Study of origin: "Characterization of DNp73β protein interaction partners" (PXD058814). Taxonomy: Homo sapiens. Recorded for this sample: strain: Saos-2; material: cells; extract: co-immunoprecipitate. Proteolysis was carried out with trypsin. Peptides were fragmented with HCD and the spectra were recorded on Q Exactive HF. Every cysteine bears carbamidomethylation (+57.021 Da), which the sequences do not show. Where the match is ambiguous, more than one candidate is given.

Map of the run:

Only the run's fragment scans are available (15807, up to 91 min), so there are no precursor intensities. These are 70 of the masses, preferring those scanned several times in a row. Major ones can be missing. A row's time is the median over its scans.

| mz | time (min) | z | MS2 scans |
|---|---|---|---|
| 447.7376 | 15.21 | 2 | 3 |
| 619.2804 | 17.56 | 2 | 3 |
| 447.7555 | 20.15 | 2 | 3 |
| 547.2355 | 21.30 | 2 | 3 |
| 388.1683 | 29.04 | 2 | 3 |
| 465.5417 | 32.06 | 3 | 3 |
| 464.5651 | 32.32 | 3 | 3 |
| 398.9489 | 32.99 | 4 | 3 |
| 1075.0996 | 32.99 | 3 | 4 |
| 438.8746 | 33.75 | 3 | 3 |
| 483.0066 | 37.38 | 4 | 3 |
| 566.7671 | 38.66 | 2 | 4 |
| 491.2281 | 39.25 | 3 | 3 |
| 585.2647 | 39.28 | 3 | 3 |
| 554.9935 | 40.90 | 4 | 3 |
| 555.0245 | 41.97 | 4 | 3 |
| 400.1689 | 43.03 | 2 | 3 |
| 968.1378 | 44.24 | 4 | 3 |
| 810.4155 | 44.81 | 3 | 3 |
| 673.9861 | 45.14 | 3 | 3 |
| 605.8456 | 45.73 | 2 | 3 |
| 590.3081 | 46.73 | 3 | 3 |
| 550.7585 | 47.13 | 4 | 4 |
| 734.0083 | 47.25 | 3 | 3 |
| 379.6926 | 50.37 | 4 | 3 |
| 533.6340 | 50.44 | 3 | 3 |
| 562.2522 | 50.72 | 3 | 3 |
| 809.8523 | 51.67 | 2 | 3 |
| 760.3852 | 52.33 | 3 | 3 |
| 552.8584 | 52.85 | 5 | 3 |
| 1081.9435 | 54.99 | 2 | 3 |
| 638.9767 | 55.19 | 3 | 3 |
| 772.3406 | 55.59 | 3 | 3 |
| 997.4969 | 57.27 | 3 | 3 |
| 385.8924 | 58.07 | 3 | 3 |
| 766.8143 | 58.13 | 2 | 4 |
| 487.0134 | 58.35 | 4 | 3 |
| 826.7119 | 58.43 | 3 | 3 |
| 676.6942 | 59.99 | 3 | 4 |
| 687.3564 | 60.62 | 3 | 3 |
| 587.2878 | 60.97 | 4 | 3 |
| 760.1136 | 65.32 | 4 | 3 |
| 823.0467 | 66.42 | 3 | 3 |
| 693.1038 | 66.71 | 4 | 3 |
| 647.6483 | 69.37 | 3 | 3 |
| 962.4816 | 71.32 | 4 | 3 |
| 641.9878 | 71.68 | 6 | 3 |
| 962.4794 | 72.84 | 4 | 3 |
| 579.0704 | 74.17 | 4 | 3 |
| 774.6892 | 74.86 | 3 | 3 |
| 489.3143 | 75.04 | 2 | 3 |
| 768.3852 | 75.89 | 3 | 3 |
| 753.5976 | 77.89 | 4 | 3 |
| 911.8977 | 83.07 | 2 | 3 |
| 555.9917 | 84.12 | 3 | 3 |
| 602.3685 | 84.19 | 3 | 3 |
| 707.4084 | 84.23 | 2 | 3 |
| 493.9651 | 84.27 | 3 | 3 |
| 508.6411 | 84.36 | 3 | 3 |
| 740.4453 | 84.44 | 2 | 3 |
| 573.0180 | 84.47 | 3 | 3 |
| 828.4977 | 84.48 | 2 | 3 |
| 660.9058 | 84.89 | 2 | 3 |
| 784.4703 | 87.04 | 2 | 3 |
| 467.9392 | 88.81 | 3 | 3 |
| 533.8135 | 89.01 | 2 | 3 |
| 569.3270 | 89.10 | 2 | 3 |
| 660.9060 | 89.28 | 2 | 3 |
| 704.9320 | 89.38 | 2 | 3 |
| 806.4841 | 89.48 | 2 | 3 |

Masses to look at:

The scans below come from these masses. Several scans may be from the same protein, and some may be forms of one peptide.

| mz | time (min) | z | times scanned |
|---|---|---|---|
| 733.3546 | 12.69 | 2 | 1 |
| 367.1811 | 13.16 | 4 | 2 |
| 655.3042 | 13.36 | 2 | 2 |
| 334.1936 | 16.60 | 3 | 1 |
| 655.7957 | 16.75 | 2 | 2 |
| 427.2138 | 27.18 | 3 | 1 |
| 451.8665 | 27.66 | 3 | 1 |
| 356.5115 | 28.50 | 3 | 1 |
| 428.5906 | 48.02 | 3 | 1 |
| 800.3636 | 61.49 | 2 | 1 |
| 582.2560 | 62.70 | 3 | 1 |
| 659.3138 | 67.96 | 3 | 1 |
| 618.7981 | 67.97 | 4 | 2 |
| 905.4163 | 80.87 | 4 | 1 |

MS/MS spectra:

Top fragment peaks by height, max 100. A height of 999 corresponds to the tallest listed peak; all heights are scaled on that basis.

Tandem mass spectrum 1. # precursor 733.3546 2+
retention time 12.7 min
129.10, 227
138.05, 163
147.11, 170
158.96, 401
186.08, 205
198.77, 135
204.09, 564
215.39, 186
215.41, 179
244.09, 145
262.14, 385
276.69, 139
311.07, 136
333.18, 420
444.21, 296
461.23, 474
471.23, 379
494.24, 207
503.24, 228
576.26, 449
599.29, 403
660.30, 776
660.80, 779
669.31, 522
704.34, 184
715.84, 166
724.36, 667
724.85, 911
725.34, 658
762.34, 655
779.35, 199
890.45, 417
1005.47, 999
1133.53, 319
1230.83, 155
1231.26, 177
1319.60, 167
Rank 1: RNAEQYKDQADK
Match probability: 99%
Protein: Myosin-9 (MYH9, P35579)
Marked peaks: y1-H2O+ (129.10) | y1+ (147.11) | int(DQ) (244.09) | y2+ (262.14) | y3+ (333.18) | y4-NH3+ (444.21) | y4+ (461.23) | b4+ (471.23) | b8-H2O++ (494.24) | b8++ (503.24) | y5+ (576.26) | b5+ (599.29) | b11++ (660.30) | b11++ M+1 (660.80) | precursor-H2O++ (724.36) | precursor-NH3++ (724.85) | b6+ (762.34) | b7+ (890.45) | b8+ (1005.47) | b9+ (1133.53) | b11+ (1319.60)

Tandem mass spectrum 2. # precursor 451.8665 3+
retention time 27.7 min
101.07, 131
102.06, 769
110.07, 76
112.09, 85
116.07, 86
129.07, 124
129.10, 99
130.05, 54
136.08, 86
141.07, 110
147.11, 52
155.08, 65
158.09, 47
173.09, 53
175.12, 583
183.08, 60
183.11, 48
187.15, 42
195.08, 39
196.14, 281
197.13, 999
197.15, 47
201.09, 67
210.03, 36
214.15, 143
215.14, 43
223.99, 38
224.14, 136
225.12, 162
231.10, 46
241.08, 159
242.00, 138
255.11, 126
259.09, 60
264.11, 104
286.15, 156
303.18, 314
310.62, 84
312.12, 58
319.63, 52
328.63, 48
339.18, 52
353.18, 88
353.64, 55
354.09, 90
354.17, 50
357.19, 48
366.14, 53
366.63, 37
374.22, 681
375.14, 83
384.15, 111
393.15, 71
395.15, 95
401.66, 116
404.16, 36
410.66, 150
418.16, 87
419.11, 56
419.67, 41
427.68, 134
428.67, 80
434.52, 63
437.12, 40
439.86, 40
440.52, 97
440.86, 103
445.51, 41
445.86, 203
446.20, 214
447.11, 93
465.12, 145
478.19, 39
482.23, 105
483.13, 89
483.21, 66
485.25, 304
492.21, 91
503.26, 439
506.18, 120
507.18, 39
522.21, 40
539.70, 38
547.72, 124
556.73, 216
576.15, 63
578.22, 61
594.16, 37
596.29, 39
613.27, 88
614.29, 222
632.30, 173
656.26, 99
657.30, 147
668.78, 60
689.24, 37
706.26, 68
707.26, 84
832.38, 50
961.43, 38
Rank 1: QLEEAEEEAQR with a sodium ion in place of a proton (+21.982 Da) (unlocalised)
Match probability: 90%
Protein: Myosin-9 (MYH9, P35579)
Marked peaks: a1+ (101.07) | E immonium (102.06) | R-NH3 immonium (112.09) | y1-NH3+ (158.09) | y1+ (175.12) | a2+ (214.15) | b2-H2O+ (224.14) | b2-NH3+ (225.12) | y2-NH3+ (286.15) | y2+ (303.18) | b3-H2O+ (353.18) | b3-NH3+ (354.17) | y3-NH3+ (357.19) | y3+ (374.22) | precursor-H2O+++ (445.86) | precursor-NH3+++ (446.20) | y8-H2O++ (483.21) | y4-H2O+ (485.25) | y8++ (492.21) | y4+ (503.26) | y9-H2O++ (547.72) | y9++ (556.73) | y10++ (613.27) | y5-H2O+ (614.29) | y5+ (632.30) | y7+ (832.38)

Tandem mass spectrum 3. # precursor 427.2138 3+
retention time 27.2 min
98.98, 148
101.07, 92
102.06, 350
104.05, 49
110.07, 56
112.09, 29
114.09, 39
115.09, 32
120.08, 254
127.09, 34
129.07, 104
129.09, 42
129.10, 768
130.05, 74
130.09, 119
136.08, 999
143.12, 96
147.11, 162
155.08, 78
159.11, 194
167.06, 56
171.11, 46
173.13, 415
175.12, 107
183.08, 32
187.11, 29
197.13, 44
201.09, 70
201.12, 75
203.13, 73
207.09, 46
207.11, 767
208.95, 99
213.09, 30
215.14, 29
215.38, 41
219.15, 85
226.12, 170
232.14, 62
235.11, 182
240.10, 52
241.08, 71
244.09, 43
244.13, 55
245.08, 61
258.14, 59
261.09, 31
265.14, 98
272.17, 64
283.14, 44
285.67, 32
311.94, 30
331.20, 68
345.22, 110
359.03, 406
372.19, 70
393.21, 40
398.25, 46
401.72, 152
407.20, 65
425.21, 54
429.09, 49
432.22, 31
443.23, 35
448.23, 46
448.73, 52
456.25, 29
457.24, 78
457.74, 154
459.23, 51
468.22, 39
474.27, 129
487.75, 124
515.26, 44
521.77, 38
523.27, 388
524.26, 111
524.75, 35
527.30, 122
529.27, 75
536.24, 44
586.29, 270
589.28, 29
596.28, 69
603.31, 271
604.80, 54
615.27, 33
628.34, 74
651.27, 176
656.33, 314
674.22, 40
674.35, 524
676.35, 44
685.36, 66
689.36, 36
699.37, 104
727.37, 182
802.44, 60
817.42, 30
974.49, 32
Rank 1: AYAGDKAEEIGR
Match probability: 99%
Protein: Spectrin beta chain, non-erythrocytic 2 (SPTBN2, O15020)
Marked peaks: int(AG-CO) (101.07) | E immonium (102.06) | R-NH3 immonium (112.09) | int(AG) (129.07) | Y immonium (136.08) | int(IG-CO) (143.12) | int(IG) (171.11) | y1+ (175.12) | int(AE-H2O) (183.08) | int(AE) (201.09) | a2+ (207.11) | y2+ (232.14) | b2+ (235.11) | int(AGD) (244.09) | int(DK) (244.13) | y3+ (345.22) | int(AGDK) (372.19) | y7-NH3++ (393.21) | y7++ (401.72) | y4-H2O+ (456.25) | y4-NH3+ (457.24) | y8++ (459.23) | y4+ (474.27) | y9++ (487.75) | y10++ (523.27) | b10++ (524.75) | y5+ (603.31) | y11++ (604.80) | y6-H2O+ (656.33) | y6+ (674.35) | y7+ (802.44) | y9+ (974.49)

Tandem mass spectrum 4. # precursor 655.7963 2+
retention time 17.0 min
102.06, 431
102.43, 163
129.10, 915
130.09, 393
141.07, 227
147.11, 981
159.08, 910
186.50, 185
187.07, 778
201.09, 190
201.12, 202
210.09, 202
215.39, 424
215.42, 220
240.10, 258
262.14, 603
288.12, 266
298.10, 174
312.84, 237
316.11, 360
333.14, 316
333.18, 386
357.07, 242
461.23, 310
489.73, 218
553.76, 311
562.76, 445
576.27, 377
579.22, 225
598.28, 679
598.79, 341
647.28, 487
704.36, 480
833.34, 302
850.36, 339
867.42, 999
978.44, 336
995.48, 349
Compared with scan 1, this peptide measures about 155.12 Da lighter. Recurring here: scan 1's y1+, y2+, y3+, y4+ and y5+. Moved by the same mass: that scan's b4+ to 316.11 (b3+ here), b8+ to 850.36 (b7+ here).
Rank 1: N[+0.9840]AEQYKDQADK
Match probability: 99%
Protein: Myosin-9 (MYH9, P35579)
Marked peaks: E immonium (102.06) | y1-H2O+ (129.10) | y1-NH3+ (130.09) | y1+ (147.11) | a2+ (159.08) | b2+ (187.07) | int(AE) (201.09) | y2+ (262.14) | a3+ (288.12) | b3-H2O+ (298.10) | b3+ (316.11) | y3+ (333.18) | y4+ (461.23) | y8-NH3++ (489.73) | y9-H2O++ (553.76) | y9++ (562.76) | y5+ (576.27) | y10++ (598.28) | precursor-NH3++ (647.28) | y6+ (704.36) | b7-NH3+ (833.34) | b7+ (850.36) | y7+ (867.42) | y8-NH3+ (978.44) | y8+ (995.48)

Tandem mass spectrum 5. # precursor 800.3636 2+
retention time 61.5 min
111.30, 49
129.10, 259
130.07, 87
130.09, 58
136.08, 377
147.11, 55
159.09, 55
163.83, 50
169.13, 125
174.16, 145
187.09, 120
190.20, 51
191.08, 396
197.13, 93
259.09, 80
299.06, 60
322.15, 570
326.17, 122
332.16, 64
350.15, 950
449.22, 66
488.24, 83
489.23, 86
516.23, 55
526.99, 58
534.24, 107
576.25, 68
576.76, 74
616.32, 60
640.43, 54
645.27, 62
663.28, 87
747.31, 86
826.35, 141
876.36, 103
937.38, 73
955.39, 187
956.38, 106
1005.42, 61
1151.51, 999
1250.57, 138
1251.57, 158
Rank 1: YWVPVEYEEEEK
Match probability: 99%
Protein: Protein flightless-1 homolog (FLII, Q13045)
Marked peaks: y1-H2O+ (129.10) | y1-NH3+ (130.09) | Y immonium (136.08) | y1+ (147.11) | W immonium (159.09) | int(VP-CO) (169.13) | int(VP) (197.13) | int(EE) (259.09) | a2+ (322.15) | int(PVE) (326.17) | b2+ (350.15) | b3+ (449.22) | int(PVEY) (489.23) | y4-H2O+ (516.23) | y4+ (534.24) | y9++ (576.25) | y5-H2O+ (645.27) | y5+ (663.28) | int(PVEYEE) (747.31) | y6+ (826.35) | y7-H2O+ (937.38) | y7+ (955.39) | y9+ (1151.51) | y10+ (1250.57) | y10+ M+1 (1251.57)

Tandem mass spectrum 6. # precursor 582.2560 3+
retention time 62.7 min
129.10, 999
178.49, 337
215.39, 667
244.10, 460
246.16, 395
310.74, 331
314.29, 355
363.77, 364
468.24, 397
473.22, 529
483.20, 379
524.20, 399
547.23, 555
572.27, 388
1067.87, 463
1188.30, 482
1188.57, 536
Rank 1: not identified

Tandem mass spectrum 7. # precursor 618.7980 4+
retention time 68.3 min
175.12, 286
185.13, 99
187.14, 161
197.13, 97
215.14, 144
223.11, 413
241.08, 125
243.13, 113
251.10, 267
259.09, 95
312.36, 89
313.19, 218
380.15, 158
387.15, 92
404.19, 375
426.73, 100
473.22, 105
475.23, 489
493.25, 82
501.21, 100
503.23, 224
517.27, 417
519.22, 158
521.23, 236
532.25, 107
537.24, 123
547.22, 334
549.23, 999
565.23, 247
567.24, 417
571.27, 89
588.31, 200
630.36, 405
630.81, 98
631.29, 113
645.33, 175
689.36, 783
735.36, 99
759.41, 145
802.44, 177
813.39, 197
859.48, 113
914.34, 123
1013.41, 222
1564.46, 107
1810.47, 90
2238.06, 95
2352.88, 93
Rank 1: IAQLEEELEEEQGNTELINDR
Match probability: 90%
Protein: Myosin-9 (MYH9, P35579)
Marked peaks: y1+ (175.12) | b2+ (185.13) | b3+ (313.19) | int(EEQ) (387.15) | y3+ (404.19) | int(LEEE) (501.21) | y4+ (517.27) | y5+ (630.36)

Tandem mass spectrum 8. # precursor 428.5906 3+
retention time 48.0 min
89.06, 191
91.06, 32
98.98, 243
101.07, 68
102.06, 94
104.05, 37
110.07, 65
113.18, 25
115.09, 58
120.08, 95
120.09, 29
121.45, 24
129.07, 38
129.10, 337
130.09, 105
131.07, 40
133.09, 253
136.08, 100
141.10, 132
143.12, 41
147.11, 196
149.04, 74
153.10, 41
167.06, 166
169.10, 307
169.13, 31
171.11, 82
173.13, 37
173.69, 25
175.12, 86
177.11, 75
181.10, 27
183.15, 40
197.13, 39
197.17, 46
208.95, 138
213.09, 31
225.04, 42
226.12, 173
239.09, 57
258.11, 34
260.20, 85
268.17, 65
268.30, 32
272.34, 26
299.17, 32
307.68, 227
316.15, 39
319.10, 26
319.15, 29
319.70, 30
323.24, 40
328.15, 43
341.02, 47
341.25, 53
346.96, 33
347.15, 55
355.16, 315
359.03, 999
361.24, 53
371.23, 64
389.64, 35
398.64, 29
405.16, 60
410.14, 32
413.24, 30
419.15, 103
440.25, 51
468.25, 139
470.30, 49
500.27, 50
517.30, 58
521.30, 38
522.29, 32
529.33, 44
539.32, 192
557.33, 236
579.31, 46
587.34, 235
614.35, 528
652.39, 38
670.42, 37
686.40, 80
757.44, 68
Rank 1: KLVESLPQEIK
Match probability: 99%
Protein: Large ribosomal subunit protein bL12m (MRPL12, P52815)
Marked peaks: Q immonium (101.07) | E immonium (102.06) | y1-H2O+ (129.10) | y1-NH3+ (130.09) | y1+ (147.11) | y2+ (260.20) | y5-NH3++ (299.17) | y5++ (307.68) | int(VES) (316.15) | b3-H2O+ (323.24) | b3+ (341.25) | int(PQE) (355.16) | y3-H2O+ (371.23) | int(LPQE) (468.25) | b4+ (470.30) | y4-NH3+ (500.27) | y4+ (517.30) | a5+ (529.33) | b5-H2O+ (539.32) | b5+ (557.33) | y5+ (614.35) | b6+ (670.42)

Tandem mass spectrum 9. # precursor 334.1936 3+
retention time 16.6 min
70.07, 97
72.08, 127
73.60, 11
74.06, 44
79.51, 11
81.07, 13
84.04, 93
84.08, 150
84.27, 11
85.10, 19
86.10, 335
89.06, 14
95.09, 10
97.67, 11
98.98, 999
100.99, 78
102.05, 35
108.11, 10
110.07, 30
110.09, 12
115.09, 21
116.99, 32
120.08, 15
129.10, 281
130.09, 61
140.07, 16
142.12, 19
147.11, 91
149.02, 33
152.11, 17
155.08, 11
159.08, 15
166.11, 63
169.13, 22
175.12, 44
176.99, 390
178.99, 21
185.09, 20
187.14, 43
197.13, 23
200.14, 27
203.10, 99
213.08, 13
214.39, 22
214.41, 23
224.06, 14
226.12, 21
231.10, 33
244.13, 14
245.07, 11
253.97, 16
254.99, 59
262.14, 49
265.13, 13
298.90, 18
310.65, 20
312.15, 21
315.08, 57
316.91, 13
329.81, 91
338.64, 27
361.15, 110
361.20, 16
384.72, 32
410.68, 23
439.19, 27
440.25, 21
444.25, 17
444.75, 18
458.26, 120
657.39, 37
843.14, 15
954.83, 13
Rank 1: LTEAKPVDK
Match probability: 80%
Runners-up: something unlisted (prob. 20%)
Protein: Large ribosomal subunit protein bL12m (MRPL12, P52815), if the peptide is right
Marked peaks: P immonium (70.07) | V immonium (72.08) | y1++ (74.06) | E-H2O immonium (84.04) | K-NH3 immonium (84.08) | L/I immonium (86.10) | E immonium (102.05) | y1-H2O+ (129.10) | y1-NH3+ (130.09) | y1+ (147.11) | a2+ (187.14) | b2-H2O+ (197.13) | y2-H2O+ (244.13) | y2+ (262.14) | int(PVD) (312.15) | y7-H2O++ (384.72) | y4-H2O+ (440.25) | y8++ (444.25) | y8++ M+1 (444.75) | y4+ (458.26) | y6+ (657.39)

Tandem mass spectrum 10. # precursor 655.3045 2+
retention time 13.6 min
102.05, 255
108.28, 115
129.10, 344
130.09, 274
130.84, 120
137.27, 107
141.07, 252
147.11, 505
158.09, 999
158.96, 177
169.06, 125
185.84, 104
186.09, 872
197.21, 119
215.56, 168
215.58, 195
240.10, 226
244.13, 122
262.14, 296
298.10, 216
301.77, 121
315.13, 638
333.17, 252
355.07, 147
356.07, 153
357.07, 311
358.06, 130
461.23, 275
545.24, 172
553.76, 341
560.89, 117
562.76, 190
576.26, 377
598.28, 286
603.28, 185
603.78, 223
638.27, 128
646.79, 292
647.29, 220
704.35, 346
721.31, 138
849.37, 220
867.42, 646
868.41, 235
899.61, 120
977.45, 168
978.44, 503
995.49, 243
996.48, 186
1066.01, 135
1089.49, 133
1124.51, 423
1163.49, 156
Relative to scan 4, this peptide measures about 0.98 Da lighter. Shared peaks include that scan's y3+, y4+, y5+, y6+, y7+, y8+, y9++ and y10++. Shifted by that mass: that scan's b2+ to 186.09, b3+ to 315.13, b7+ to 849.37.
Rank 1: NAEQYKDQADK
Match probability: 99%
Protein: Myosin-9 (MYH9, P35579)
Marked peaks: E immonium (102.05) | y1-H2O+ (129.10) | y1-NH3+ (130.09) | y1+ (147.11) | a2+ (158.09) | b2-NH3+ (169.06) | b2+ (186.09) | y2-H2O+ (244.13) | y2+ (262.14) | b3-NH3+ (298.10) | b3+ (315.13) | y3+ (333.17) | y4+ (461.23) | y9-H2O++ (553.76) | y9++ (562.76) | y5+ (576.26) | y10++ (598.28) | precursor-NH3++ (646.79) | y6+ (704.35) | b7+ (849.37) | y7+ (867.42) | y8-NH3+ (978.44) | y8+ (995.49) | y9+ (1124.51) | b10+ (1163.49)

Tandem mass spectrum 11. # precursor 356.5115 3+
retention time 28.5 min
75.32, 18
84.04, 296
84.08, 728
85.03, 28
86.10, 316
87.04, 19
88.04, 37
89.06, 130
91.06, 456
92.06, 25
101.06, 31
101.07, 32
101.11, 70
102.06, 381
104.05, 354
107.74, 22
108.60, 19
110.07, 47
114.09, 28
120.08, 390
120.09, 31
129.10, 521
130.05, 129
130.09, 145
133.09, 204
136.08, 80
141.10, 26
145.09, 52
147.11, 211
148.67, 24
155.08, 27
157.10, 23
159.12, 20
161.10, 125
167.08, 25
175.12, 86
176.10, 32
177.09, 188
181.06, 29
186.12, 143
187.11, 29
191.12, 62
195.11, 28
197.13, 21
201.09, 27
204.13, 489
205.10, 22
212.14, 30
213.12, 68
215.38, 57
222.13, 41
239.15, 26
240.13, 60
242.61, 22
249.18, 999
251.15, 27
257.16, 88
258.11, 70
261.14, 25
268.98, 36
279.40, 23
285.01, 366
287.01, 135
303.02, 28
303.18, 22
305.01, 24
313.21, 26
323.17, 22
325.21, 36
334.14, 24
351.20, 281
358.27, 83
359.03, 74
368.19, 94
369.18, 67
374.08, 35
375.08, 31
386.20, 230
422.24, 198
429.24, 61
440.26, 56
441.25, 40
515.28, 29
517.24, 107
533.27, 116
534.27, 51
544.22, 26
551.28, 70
Rank 1: KQEMEAFGK
Match probability: 99%
Protein: Spectrin beta chain, non-erythrocytic 2 (SPTBN2, O15020)
Marked peaks: E-H2O immonium (84.04) | K-NH3 immonium (84.08) | Q immonium (101.07) | a1+ (101.11) | E immonium (102.06) | M immonium (104.05) | b2-H2O++ (120.08) | y1-H2O+ (129.10) | y1-NH3+ (130.09) | y1+ (147.11) | y3++ (176.10) | y2-H2O+ (186.12) | y2-NH3+ (187.11) | y2+ (204.13) | b2-H2O+ (239.15) | b2-NH3+ (240.13) | b2+ (257.16) | y3+ (351.20) | b3-H2O+ (368.19) | b3+ (386.20) | y4+ (422.24) | b4+ (517.24) | y5-H2O+ (533.27) | y5+ (551.28)

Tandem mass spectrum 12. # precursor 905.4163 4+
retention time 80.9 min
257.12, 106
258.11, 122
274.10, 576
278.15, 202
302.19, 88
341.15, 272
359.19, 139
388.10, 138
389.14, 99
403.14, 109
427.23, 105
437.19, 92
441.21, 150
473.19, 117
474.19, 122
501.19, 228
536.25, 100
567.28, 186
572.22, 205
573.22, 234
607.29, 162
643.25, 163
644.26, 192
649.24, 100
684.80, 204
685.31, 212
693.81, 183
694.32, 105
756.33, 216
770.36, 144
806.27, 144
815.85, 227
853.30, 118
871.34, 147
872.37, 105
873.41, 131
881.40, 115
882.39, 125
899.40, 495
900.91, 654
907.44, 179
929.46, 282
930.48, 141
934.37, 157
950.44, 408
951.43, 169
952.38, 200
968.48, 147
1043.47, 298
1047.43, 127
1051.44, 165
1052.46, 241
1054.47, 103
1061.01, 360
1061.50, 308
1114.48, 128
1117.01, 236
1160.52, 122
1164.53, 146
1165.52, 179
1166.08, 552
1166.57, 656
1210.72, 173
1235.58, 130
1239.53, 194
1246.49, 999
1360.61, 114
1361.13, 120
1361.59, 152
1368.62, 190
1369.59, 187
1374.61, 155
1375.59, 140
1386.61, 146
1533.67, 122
Rank 1: QVINEGEEPENFFWVGIGAQKPYDDDAEYMK
Match probability: 90%
Protein: Protein flightless-1 homolog (FLII, Q13045)
Marked peaks: int(GAQ) (257.12) | y2+ (278.15) | int(PEN) (341.15) | y3+ (441.21) | b5-NH3+ (567.28) | y6+ (756.33) | b7+ (770.36) | y14++ (815.85) | y7+ (871.34) | b8-H2O+ (881.40) | b8-NH3+ (882.39) | b8+ (899.40) | y16++ (900.91) | y17++ (950.44) | y18++ (1043.47) | y19++ (1117.01) | b11+ (1239.53) | y10+ (1246.49) | y23++ (1360.61) | b12-H2O+ (1368.62) | b12-NH3+ (1369.59) | y11+ (1374.61) | b12+ (1386.61) | b13+ (1533.67)

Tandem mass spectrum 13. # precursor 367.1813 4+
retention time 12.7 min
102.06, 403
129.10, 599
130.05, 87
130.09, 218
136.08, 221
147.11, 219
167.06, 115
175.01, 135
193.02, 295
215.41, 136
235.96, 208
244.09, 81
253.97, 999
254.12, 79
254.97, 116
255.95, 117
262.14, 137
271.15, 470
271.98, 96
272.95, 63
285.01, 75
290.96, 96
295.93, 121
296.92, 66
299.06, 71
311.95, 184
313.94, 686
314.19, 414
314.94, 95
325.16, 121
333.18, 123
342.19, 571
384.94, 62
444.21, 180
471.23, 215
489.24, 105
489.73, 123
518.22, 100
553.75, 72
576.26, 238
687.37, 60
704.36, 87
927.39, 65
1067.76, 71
The same neutral mass as scan 1, at another charge and at about the same time. The peaks in common include scan 1's b4+, y1+, y2+, y3+ and y5+.
Rank 1: RNAEQYKDQADK
Match probability: 99%
Protein: Myosin-9 (MYH9, P35579)
Marked peaks: E immonium (102.06) | y1-H2O+ (129.10) | y1-NH3+ (130.09) | Y immonium (136.08) | y1+ (147.11) | int(DQ) (244.09) | b2-NH3+ (254.12) | y2+ (262.14) | b2+ (271.15) | a3+ (314.19) | b3-NH3+ (325.16) | y3+ (333.18) | b3+ (342.19) | y4-NH3+ (444.21) | b4+ (471.23) | y8-H2O++ (489.24) | y8-NH3++ (489.73) | y9-H2O++ (553.75) | y5+ (576.26) | y6+ (704.36)

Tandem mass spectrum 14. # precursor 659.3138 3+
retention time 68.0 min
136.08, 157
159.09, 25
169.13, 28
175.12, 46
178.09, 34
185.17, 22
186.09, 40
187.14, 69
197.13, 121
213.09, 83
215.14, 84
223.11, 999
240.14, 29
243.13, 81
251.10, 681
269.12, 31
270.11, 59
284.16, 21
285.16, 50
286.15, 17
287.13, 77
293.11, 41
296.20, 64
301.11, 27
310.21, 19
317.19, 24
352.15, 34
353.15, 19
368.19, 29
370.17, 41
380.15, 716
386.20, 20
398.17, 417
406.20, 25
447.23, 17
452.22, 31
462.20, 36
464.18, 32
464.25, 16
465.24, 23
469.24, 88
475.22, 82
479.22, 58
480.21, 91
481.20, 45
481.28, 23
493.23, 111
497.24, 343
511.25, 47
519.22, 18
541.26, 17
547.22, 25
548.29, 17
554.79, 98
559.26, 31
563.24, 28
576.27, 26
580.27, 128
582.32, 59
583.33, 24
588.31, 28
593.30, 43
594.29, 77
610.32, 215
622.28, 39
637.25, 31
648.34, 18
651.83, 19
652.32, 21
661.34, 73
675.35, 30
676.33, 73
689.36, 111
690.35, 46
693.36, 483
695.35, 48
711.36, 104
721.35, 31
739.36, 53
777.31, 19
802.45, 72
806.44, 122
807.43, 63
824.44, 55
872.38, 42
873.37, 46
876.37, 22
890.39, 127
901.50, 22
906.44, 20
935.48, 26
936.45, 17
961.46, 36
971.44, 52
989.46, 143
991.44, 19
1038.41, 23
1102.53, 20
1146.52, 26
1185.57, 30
Rank 1: unknown

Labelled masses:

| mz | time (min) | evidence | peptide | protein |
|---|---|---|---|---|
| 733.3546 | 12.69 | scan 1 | RNAEQYKDQADK | MYH9 |
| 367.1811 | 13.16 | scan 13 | RNAEQYKDQADK | MYH9 |
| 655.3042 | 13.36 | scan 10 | NAEQYKDQADK | MYH9 |
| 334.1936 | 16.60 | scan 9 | LTEAKPVDK (uncertain) | MRPL12, if the peptide is right |
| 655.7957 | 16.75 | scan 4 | N[+0.9840]AEQYKDQADK | MYH9 |
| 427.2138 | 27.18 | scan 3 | AYAGDKAEEIGR | SPTBN2 |
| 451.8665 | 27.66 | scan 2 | QLEEAEEEAQR with a sodium ion in place of a proton (+21.982 Da) (unlocalised) | MYH9 |
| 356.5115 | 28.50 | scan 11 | KQEMEAFGK | SPTBN2 |
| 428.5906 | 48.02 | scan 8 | KLVESLPQEIK | MRPL12 |
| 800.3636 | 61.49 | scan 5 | YWVPVEYEEEEK | FLII |
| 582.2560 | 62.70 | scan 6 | no label | - |
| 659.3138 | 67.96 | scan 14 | no label | - |
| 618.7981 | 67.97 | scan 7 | IAQLEEELEEEQGNTELINDR | MYH9 |
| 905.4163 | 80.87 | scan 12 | QVINEGEEPENFFWVGIGAQKPYDDDAEYMK | FLII |

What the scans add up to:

- Scans 1, 2, 4, 7, 10 and 13: 4 peptides of Myosin-9 (MYH9, P35579). These scans cover residues 1731-1751, 1856-1867 and 1878-1888 of its 1960 residues.
- Scans 3 and 11: 2 peptides of Spectrin beta chain, non-erythrocytic 2 (SPTBN2, O15020). These scans cover residues 1869-1880 and 2228-2236 of its 2390 residues.
- Scans 5 and 12: 2 peptides of Protein flightless-1 homolog (FLII, Q13045). These scans cover residues 940-951 and 1132-1162 of its 1269 residues.